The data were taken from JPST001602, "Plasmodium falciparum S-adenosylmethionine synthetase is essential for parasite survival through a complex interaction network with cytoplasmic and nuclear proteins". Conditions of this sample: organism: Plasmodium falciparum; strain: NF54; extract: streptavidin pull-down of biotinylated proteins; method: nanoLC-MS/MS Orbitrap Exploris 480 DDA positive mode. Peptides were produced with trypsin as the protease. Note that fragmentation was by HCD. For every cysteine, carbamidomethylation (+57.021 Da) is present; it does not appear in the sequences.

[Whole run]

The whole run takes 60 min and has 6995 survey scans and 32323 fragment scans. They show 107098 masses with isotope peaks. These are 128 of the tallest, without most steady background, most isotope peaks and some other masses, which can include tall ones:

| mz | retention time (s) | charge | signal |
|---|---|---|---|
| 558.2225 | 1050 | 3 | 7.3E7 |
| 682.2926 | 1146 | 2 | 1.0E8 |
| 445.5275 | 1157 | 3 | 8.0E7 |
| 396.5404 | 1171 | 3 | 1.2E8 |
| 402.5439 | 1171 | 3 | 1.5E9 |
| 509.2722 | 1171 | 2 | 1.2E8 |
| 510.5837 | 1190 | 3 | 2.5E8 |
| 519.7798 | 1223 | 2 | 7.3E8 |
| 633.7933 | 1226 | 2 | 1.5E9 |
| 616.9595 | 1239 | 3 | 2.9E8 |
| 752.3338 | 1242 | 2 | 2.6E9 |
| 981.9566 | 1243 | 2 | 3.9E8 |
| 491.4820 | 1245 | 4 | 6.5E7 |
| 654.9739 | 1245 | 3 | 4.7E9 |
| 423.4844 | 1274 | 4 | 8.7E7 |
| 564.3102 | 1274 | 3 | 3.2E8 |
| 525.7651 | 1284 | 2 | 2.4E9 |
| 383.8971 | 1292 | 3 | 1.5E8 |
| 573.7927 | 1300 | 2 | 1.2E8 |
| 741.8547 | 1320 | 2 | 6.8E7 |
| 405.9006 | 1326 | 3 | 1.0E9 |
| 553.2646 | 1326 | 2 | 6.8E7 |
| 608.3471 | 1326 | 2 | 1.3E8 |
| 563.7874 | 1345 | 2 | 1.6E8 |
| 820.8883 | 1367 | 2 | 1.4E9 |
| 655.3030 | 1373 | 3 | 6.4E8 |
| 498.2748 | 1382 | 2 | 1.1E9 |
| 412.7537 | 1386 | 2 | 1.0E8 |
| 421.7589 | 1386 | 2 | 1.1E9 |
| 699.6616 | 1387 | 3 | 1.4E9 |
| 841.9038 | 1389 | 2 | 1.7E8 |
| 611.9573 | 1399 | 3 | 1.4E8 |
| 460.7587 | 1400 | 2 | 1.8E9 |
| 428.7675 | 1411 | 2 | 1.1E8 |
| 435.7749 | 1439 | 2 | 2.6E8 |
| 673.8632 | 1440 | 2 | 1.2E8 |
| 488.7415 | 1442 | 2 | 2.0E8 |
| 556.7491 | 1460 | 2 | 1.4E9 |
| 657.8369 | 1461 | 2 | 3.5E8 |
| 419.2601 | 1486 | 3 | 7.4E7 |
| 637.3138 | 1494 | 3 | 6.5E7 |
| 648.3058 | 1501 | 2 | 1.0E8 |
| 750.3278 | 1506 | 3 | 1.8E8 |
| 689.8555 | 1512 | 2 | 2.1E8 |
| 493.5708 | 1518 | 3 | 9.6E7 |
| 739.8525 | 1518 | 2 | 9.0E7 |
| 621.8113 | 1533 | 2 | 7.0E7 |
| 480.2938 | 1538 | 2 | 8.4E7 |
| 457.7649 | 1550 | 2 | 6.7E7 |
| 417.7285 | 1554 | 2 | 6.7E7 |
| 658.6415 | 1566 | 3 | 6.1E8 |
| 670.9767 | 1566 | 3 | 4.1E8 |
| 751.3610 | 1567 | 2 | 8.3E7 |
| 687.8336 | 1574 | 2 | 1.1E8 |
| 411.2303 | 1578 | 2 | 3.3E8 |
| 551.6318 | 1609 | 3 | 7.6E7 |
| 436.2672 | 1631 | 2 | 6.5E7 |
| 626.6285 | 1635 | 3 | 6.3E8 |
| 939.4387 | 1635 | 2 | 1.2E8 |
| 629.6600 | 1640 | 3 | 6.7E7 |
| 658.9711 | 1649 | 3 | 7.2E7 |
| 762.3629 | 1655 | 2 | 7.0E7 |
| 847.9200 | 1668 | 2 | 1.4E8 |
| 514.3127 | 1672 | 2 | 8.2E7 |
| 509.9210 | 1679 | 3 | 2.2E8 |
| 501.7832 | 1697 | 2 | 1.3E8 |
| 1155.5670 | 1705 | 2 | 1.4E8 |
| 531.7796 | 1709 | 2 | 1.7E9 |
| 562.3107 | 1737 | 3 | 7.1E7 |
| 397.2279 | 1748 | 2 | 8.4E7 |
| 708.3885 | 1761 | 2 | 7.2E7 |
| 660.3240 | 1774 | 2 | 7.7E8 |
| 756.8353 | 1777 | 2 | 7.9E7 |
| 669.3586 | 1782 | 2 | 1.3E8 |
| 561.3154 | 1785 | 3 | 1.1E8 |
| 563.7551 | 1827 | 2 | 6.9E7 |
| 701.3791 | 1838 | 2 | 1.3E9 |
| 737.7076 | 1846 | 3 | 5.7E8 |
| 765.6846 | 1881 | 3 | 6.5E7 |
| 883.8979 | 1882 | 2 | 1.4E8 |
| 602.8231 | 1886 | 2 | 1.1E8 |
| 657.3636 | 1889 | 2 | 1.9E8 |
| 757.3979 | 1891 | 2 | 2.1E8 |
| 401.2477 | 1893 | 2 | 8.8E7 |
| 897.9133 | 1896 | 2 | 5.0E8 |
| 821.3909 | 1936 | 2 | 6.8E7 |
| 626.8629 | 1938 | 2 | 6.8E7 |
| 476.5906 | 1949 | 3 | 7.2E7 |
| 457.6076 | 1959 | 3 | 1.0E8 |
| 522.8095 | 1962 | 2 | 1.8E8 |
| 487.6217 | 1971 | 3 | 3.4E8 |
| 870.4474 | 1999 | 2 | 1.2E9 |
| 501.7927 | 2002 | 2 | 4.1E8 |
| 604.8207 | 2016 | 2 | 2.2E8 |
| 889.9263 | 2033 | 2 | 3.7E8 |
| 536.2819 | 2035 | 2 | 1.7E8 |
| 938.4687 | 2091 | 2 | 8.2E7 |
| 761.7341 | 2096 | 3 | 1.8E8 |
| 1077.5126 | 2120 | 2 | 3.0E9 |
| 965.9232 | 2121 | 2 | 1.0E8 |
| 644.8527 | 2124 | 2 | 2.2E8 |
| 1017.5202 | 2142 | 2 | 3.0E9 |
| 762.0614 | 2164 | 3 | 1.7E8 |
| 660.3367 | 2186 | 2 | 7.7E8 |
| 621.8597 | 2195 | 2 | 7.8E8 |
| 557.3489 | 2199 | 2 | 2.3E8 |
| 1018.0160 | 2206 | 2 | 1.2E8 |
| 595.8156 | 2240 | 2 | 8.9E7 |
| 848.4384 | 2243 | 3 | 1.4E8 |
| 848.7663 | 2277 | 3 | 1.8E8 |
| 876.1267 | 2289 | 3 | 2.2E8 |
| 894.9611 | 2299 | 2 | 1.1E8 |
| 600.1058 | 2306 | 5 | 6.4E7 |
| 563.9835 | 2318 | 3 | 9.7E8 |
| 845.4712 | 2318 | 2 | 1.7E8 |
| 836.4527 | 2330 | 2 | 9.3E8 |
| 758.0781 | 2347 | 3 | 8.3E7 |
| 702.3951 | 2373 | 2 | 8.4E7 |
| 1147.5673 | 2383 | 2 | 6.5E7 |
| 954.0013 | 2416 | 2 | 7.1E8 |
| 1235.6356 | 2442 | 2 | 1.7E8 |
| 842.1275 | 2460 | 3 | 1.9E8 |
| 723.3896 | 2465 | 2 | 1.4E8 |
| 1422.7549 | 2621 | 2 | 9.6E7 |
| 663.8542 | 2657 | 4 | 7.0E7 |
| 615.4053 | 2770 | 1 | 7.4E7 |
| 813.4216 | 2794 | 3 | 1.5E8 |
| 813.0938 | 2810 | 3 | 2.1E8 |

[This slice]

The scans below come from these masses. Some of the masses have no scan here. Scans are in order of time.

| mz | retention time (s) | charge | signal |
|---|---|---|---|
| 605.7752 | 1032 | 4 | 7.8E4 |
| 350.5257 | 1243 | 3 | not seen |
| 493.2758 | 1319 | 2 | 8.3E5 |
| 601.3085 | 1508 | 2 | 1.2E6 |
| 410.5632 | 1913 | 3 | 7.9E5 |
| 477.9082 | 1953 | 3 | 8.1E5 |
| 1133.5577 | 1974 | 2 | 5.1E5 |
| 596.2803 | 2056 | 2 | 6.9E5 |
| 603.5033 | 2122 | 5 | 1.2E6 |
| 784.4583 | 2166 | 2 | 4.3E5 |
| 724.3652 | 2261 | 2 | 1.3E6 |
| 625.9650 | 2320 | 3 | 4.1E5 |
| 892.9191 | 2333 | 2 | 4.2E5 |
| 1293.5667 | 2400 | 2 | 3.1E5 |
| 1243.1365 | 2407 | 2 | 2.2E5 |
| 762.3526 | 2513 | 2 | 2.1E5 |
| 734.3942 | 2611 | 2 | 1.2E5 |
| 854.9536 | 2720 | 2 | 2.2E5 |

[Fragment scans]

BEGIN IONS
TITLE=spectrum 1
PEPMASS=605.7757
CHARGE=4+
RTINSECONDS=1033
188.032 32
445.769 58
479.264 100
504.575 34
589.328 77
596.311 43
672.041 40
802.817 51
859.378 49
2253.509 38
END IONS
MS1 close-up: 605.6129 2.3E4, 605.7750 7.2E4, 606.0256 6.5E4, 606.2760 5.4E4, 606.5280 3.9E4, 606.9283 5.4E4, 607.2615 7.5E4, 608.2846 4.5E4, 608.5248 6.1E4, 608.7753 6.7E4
Interpretation: RNNEMDEKNDDENNIQSNLK
Confidence: 0.60
Identified fragments: 589.328 is y5; 802.817 is b13(2+)

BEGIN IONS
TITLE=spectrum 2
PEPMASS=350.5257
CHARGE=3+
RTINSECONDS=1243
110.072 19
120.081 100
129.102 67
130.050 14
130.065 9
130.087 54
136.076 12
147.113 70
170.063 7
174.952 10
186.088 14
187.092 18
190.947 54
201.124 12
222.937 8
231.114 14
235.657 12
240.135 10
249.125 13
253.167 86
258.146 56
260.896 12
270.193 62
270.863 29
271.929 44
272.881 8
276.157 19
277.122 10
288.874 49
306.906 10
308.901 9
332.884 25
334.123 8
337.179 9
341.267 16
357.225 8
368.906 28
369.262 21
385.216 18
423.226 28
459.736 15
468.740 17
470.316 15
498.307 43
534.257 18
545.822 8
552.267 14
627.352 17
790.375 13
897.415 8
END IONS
Interpretation: LRVEEFEK
Confidence: 0.99
Identified fragments: 147.113 is y1; 276.157 is y2; 423.226 is y3; 552.267 is y4; 468.740 is y7(2+); 270.193 is b2; 369.262 is b3; 498.307 is b4; 627.352 is b5; 129.102 is y1-H2O; 130.087 is y1-NH3; 258.146 is y2-H2O; 534.257 is y4-H2O; 459.736 is y7-H2O(2+); 253.167 is b2-NH3; 341.267 is a3; 120.081 is Imm-F

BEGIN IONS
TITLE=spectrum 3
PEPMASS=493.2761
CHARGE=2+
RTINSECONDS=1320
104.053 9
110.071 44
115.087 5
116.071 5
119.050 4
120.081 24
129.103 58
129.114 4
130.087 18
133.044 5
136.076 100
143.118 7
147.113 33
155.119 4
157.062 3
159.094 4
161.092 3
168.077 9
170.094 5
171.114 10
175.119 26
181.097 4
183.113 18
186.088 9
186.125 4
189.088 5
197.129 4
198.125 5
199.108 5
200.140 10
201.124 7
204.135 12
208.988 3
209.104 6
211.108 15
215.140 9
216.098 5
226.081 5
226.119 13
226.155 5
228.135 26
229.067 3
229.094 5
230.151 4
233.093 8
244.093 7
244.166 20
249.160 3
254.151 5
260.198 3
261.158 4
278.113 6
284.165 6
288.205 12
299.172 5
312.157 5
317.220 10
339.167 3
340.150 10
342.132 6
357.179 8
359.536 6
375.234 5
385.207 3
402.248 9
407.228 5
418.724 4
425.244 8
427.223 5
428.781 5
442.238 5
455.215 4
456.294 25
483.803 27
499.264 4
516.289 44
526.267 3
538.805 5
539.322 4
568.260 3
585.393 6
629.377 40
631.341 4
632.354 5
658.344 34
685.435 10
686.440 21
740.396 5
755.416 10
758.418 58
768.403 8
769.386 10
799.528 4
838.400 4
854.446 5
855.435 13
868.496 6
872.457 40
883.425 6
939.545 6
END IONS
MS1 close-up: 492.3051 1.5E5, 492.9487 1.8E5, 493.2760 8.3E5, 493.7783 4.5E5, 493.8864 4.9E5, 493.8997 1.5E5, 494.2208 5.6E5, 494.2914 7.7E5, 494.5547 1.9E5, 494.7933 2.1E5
Interpretation: LNELNNLR
Confidence: 0.99
Identified fragments: 175.119 is y1; 288.205 is y2; 402.248 is y3; 516.289 is y4; 629.377 is y5; 758.418 is y6; 872.457 is y7; 228.135 is b2; 357.179 is b3; 499.264 is y4-NH3; 854.446 is y7-H2O; 855.435 is y7-NH3; 211.108 is b2-NH3; 339.167 is b3-H2O; 340.150 is b3-NH3; 200.140 is a2; 129.114 is Imm-R

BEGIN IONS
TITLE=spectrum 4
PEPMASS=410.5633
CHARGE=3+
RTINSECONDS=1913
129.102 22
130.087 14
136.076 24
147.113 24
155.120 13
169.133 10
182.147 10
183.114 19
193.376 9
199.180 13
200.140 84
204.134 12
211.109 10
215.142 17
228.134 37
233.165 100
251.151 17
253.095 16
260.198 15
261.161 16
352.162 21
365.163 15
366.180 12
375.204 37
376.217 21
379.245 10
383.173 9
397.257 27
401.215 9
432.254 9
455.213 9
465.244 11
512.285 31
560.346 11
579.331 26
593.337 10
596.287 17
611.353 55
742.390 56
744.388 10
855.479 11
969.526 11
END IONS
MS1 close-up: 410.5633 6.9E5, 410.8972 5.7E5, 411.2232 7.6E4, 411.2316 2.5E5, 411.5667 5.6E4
Interpretation: FINLMVDHLK
Confidence: 0.99
Identified fragments: 147.113 is y1; 260.198 is y2; 397.257 is y3; 512.285 is y4; 611.353 is y5; 742.390 is y6; 855.479 is y7; 969.526 is y8; 261.161 is b2; 375.204 is b3; 129.102 is y1-H2O; 130.087 is y1-NH3; 379.245 is y3-H2O; 233.165 is a2; 200.140 is internal-IN-CO; 228.134 is internal-IN; 251.151 is internal-HL; 253.095 is internal-DH; 352.162 is internal-VDH; 366.180 is internal-DHL; 465.244 is internal-VDHL

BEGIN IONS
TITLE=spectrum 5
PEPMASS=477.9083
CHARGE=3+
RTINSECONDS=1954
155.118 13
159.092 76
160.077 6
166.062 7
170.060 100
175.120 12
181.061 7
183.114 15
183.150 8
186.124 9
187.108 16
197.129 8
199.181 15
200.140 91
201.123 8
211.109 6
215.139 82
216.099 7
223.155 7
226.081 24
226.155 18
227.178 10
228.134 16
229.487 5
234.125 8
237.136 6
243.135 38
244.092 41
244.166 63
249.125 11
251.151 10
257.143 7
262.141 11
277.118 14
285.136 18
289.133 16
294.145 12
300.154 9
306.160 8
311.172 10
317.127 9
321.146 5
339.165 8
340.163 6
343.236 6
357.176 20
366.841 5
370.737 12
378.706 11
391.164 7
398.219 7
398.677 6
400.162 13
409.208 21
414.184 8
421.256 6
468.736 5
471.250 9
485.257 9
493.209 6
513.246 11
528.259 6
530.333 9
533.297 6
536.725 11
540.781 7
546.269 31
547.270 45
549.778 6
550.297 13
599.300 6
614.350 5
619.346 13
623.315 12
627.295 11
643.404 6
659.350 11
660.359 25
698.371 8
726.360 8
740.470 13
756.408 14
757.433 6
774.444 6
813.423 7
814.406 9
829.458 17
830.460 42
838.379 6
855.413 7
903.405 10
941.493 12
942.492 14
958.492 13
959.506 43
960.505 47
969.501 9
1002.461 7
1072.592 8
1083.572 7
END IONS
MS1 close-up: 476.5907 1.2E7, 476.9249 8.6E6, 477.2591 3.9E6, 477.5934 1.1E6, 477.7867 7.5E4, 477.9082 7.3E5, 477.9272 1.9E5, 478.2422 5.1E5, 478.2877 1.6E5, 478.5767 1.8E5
Interpretation: WFENVHFEVPK
Confidence: 0.99
Identified fragments: 244.166 is y2; 343.236 is y3; 619.346 is y5; 756.408 is y6; 378.706 is y6(2+); 969.501 is y8; 485.257 is y8(2+); 549.778 is y9(2+); 623.315 is y10(2+); 226.155 is y2-H2O; 540.781 is y9-H2O(2+); 398.677 is b6-NH3(2+); 536.725 is b8-NH3(2+); 306.160 is a2; 159.092 is Imm-W
Likely interfering peptide: IENIEGIIHFDK [z=3] - 243.135 is b2; 262.141 is y2; 357.176 is b3; 409.208 is y3; 546.269 is y4; 599.300 is b5; 659.350 is y5; 829.458 is y7

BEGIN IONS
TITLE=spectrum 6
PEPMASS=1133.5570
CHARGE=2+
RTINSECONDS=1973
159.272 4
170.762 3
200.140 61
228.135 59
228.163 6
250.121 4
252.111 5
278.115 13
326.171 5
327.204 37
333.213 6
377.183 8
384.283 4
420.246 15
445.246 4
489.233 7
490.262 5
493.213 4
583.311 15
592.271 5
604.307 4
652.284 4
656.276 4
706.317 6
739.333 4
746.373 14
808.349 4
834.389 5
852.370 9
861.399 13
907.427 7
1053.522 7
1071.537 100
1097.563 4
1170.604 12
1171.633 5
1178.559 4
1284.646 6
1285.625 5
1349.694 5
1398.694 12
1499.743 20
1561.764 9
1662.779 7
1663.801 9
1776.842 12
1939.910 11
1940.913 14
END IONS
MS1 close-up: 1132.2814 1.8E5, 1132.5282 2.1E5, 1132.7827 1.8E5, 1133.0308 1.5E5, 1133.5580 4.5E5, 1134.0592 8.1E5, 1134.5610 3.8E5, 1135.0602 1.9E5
Interpretation: NIVYNYTNNVPIDYYSSVK
Confidence: 0.99
Identified fragments: 333.213 is y3; 420.246 is y4; 583.311 is y5; 746.373 is y6; 861.399 is y7; 1071.537 is y9; 1170.604 is y10; 1284.646 is y11; 1398.694 is y12; 1499.743 is y13; 1776.842 is y15; 1939.910 is y16; 228.135 is b2; 327.204 is b3; 490.262 is b4; 604.307 is b5; 1053.522 is y9-H2O; 1178.559 is b10-NH3; 200.140 is a2; 250.121 is internal-YN-CO; 278.115 is internal-YN; 326.171 is internal-PID; 377.183 is internal-VYN; 489.233 is internal-PIDY; 739.333 is internal-PIDYYS; 1940.913 is y16 isotope

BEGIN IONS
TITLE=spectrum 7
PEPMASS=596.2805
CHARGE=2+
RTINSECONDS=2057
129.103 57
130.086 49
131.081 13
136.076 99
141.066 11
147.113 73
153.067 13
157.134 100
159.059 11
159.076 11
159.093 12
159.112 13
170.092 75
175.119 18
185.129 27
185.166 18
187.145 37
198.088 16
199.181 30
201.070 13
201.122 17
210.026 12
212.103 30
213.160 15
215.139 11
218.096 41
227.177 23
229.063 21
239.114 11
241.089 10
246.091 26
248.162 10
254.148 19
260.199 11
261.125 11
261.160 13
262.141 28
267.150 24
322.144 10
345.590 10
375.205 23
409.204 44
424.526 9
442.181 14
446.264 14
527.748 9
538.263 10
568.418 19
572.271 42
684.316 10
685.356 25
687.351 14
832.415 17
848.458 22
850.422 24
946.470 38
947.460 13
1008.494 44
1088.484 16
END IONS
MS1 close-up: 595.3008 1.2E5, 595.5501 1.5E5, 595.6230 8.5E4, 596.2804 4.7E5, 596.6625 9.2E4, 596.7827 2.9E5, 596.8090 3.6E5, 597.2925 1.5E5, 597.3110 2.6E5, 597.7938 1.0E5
Interpretation: NMNFLYFDK
Confidence: 0.99
Identified fragments: 147.113 is y1; 262.141 is y2; 409.204 is y3; 572.271 is y4; 685.356 is y5; 832.415 is y6; 946.470 is y7; 246.091 is b2; 129.103 is y1-H2O; 130.086 is y1-NH3; 229.063 is b2-NH3; 218.096 is a2; 375.205 is internal-NFL; 538.263 is internal-NFLY; 136.076 is Imm-Y

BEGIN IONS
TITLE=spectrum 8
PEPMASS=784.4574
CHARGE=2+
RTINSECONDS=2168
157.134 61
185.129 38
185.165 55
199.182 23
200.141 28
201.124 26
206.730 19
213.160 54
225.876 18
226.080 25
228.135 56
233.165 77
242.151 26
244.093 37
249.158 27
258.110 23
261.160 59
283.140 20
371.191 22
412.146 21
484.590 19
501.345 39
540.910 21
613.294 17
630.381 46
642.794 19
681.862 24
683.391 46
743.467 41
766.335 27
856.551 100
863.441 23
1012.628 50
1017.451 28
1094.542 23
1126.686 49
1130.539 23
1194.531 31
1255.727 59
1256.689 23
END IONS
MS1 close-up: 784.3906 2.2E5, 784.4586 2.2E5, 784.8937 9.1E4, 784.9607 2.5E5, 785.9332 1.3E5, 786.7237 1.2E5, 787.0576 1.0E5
Interpretation: ALQENGVLLEGALLK
Confidence: 0.99
Identified fragments: 501.345 is y5; 630.381 is y6; 743.467 is y7; 856.551 is y8; 1012.628 is y10; 1126.686 is y11; 1255.727 is y12; 185.129 is b2; 613.294 is b6; 683.391 is y13-H2O(2+); 157.134 is a2; 242.151 is internal-GAL; 258.110 is internal-EGA; 371.191 is internal-LQE

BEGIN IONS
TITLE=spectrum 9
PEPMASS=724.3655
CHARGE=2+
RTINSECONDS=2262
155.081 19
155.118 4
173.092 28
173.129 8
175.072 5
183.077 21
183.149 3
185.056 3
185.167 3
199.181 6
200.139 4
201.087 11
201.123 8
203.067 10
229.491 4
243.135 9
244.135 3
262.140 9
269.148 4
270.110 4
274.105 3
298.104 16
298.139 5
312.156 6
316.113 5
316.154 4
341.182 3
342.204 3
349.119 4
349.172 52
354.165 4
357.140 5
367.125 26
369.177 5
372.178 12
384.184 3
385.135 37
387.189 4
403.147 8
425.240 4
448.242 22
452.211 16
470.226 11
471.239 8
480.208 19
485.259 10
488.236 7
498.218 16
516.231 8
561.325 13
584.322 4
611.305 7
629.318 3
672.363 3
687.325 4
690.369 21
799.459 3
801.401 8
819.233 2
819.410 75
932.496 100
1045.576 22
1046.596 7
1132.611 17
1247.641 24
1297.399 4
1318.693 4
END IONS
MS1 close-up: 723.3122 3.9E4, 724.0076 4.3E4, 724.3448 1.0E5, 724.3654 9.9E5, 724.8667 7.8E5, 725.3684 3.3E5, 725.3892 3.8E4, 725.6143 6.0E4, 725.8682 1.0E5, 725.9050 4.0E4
Interpretation: EADSLIEELVSDK
Confidence: 0.99
Identified fragments: 262.140 is y2; 349.172 is y3; 448.242 is y4; 561.325 is y5; 690.369 is y6; 819.410 is y7; 932.496 is y8; 1045.576 is y9; 1132.611 is y10; 1247.641 is y11; 201.087 is b2; 316.113 is b3; 403.147 is b4; 516.231 is b5; 629.318 is b6; 672.363 is y6-H2O; 801.401 is y7-H2O; 183.077 is b2-H2O; 298.104 is b3-H2O; 385.135 is b4-H2O; 498.218 is b5-H2O; 611.305 is b6-H2O; 173.092 is a2; 488.236 is a5; 173.129 is internal-SL-CO; 175.072 is internal-DS-CO; 185.056 is internal-DS-H2O; 201.123 is internal-SL; 203.067 is internal-DS; 243.135 is internal-IE; 274.105 is internal-ADS; 342.204 is internal-ELV; 354.165 is internal-IEE-H2O; 372.178 is internal-IEE; 387.189 is internal-ADSL; 485.259 is internal-LIEE

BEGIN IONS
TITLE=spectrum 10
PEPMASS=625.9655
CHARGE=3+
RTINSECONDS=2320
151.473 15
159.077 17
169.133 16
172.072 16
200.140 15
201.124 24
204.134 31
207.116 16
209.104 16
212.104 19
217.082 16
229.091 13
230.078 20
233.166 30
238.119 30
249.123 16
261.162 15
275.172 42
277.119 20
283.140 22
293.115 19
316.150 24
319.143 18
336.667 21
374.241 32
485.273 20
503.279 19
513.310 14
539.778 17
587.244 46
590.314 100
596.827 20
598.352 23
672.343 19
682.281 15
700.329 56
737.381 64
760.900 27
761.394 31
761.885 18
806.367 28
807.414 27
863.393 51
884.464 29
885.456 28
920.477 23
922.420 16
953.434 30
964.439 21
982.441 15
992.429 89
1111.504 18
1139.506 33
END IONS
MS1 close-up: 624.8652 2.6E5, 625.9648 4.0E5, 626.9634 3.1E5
Interpretation: ADERDIYEFFSEVAGK
Confidence: 0.99
Identified fragments: 204.134 is y2; 275.172 is y3; 374.241 is y4; 503.279 is y5; 590.314 is y6; 737.381 is y7; 884.464 is y8; 587.244 is b5; 700.329 is b6; 863.393 is b7; 992.429 is b8; 1139.506 is b9; 485.273 is y5-H2O; 159.077 is a2; 964.439 is a8; 1111.504 is a9; 217.082 is internal-SE; 249.123 is internal-EF-CO; 277.119 is internal-EF; 293.115 is internal-YE; 316.150 is internal-SEV

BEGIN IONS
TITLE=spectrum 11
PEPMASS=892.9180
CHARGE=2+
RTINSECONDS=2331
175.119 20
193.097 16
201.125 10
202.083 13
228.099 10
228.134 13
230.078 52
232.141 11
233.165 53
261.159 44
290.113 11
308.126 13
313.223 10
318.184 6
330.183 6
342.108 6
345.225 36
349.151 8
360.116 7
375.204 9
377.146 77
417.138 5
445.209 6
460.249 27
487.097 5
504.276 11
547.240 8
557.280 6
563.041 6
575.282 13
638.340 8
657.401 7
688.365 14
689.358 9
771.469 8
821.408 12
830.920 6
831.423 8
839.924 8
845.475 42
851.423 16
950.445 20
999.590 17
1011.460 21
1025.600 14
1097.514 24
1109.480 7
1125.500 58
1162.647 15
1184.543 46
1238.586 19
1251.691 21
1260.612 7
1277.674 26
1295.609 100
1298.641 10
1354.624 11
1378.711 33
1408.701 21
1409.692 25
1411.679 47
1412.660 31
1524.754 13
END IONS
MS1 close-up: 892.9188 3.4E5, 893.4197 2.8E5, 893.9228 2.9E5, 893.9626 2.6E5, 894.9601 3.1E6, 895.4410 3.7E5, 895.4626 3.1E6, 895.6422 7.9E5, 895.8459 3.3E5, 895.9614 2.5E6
Interpretation: NDFLGINCYIDDIGR
Confidence: 0.99
Identified fragments: 175.119 is y1; 232.141 is y2; 345.225 is y3; 460.249 is y4; 575.282 is y5; 688.365 is y6; 851.423 is y7; 1011.460 is y8; 1125.500 is y9; 1238.586 is y10; 1295.609 is y11; 1408.701 is y12; 230.078 is b2; 377.146 is b3; 360.116 is b3-NH3; 202.083 is a2; 349.151 is a3; 228.134 is internal-IN; 233.165 is internal-FL-CO; 261.159 is internal-FL; 318.184 is internal-FLG

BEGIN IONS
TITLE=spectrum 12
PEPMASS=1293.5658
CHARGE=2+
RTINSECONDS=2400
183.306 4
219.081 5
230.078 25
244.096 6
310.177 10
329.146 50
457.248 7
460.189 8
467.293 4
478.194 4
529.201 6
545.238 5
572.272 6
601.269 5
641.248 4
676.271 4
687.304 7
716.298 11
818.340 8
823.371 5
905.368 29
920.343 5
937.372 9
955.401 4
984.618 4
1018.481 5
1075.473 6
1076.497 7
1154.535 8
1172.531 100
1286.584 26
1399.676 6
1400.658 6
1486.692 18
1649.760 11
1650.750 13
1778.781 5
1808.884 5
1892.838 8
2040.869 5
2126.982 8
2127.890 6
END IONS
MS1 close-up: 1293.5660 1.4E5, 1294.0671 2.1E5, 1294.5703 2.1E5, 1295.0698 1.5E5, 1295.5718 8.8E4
Interpretation: NDVMSFNEYSLNPGLSMDDFYK
Confidence: 0.99
Identified fragments: 310.177 is y2; 457.248 is y3; 572.272 is y4; 687.304 is y5; 818.340 is y6; 905.368 is y7; 1075.473 is y9; 1172.531 is y10; 1286.584 is y11; 1399.676 is y12; 1486.692 is y13; 1649.760 is y14; 1778.781 is y15; 1892.838 is y16; 230.078 is b2; 329.146 is b3; 460.189 is b4; 937.372 is b8; 1154.535 is y10-H2O; 529.201 is b5-H2O; 676.271 is b6-H2O; 920.343 is b8-NH3; 219.081 is internal-MS; 478.194 is internal-SFNE; 601.269 is internal-PGLSMD; 1650.750 is y14 isotope

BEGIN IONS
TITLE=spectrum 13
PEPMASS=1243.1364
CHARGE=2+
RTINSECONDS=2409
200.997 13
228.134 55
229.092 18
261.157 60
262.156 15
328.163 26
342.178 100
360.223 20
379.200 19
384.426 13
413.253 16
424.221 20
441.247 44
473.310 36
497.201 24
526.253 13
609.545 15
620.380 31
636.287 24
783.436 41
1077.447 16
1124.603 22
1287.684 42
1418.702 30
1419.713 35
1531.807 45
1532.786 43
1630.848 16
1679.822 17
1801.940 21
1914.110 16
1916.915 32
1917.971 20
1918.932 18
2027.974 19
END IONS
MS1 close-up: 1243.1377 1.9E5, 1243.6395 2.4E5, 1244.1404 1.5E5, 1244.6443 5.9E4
Interpretation: INNVQN[Deamidated]GNVIMYNNIYFLVNK
Confidence: 0.85
Identified fragments: 261.157 is y2; 360.223 is y3; 473.310 is y4; 620.380 is y5; 783.436 is y6; 1124.603 is y9; 1287.684 is y10; 1418.702 is y11; 1531.807 is y12; 1630.848 is y13; 1801.940 is y15; 228.134 is b2; 342.178 is b3; 441.247 is b4; 2027.974 is y17-NH3; 424.221 is b4-NH3; 413.253 is a4; 229.092 is internal-NN; 328.163 is internal-NNV; 1419.713 is y11 isotope

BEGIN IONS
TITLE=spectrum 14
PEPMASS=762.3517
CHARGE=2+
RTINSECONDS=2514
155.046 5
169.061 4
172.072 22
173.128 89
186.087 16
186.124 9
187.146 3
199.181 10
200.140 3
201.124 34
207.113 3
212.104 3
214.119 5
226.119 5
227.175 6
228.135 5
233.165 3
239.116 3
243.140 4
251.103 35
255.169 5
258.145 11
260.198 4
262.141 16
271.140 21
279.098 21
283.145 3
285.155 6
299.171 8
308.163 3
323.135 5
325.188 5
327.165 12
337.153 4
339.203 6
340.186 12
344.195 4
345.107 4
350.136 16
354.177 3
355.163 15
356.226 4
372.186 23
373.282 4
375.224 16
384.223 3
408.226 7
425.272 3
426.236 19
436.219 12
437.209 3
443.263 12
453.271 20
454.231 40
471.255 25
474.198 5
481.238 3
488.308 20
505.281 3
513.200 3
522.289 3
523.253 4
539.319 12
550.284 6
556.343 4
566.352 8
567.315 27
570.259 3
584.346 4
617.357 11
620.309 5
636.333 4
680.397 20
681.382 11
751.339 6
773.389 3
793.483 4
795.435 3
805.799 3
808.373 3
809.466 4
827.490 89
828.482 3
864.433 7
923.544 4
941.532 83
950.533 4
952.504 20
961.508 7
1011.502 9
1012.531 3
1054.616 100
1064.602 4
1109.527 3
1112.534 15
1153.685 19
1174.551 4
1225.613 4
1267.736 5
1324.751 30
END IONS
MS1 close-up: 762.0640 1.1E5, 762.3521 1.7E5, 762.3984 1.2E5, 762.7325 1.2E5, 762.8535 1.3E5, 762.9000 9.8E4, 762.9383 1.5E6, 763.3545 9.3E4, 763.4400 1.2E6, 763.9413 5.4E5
Interpretation: DYAYFIMDNLMK
Confidence: 0.90
Identified fragments: 505.281 is y4; 620.309 is y5; 864.433 is y7; 1011.502 is y8; 279.098 is b2; 350.136 is b3; 513.200 is b4; 251.103 is a2
Likely interfering peptide: SLGNVINPLEIIDK [z=2] - 201.124 is b2; 258.145 is b3; 262.141 is y2; 372.186 is b4; 375.224 is y3; 471.255 is b5; 488.308 is y4; 795.435 is b8; 827.490 is y7; 941.532 is y8; 1054.616 is y9; 1153.685 is y10; 1267.736 is y11; 1324.751 is y12

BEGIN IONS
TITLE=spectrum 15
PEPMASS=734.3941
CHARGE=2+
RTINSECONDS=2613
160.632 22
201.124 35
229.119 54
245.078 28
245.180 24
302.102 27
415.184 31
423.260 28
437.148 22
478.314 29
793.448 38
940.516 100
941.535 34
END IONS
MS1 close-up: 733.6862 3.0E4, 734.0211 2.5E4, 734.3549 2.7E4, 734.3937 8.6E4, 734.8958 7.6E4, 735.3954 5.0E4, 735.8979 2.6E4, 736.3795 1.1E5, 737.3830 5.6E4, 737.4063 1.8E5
Interpretation: LDEGLFGALEYLK
Confidence: 0.90
Identified fragments: 423.260 is y3; 793.448 is y7; 940.516 is y8; 229.119 is b2; 415.184 is b4; 201.124 is a2; 245.078 is internal-DE; 302.102 is internal-DEG

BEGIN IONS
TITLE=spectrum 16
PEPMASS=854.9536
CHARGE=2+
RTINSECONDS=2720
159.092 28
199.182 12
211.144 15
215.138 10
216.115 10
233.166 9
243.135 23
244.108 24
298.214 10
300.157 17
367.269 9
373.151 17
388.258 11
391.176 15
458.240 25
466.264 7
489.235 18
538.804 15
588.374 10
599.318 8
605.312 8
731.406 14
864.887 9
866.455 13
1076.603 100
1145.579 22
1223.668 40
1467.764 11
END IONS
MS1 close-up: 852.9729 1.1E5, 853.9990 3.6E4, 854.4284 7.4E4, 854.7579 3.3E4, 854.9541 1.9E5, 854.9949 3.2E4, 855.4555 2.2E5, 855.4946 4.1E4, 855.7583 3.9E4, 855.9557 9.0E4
Interpretation: LEGWFPLYDSLAGLK
Confidence: 0.99
Identified fragments: 388.258 is y4; 588.374 is y6; 1076.603 is y10; 538.804 is y10(2+); 1223.668 is y11; 243.135 is b2; 300.157 is b3; 215.138 is a2; 211.144 is internal-PL; 216.115 is internal-GW-CO; 244.108 is internal-GW; 373.151 is internal-EGW; 391.176 is internal-GWF; 489.235 is internal-PLYD; 159.092 is Imm-W

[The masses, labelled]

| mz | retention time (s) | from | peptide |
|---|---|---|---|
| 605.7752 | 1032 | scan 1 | RNNEMDEKNDDENNIQSNLK (uncertain) |
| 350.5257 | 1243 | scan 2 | LRVEEFEK |
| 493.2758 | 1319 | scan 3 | LNELNNLR |
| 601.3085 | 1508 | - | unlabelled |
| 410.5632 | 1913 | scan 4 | FINLMVDHLK |
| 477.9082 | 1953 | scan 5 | WFENVHFEVPK |
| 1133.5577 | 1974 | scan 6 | NIVYNYTNNVPIDYYSSVK |
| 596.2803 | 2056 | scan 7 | NMNFLYFDK |
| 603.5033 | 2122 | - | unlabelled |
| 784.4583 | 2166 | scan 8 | ALQENGVLLEGALLK |
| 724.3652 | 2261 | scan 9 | EADSLIEELVSDK |
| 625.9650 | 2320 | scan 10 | ADERDIYEFFSEVAGK |
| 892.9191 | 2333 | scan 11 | NDFLGINCYIDDIGR |
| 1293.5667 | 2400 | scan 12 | NDVMSFNEYSLNPGLSMDDFYK |
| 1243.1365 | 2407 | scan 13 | INNVQN[Deamidated]GNVIMYNNIYFLVNK |
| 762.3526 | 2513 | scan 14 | DYAYFIMDNLMK |
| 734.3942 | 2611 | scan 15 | LDEGLFGALEYLK |
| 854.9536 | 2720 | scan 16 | LEGWFPLYDSLAGLK |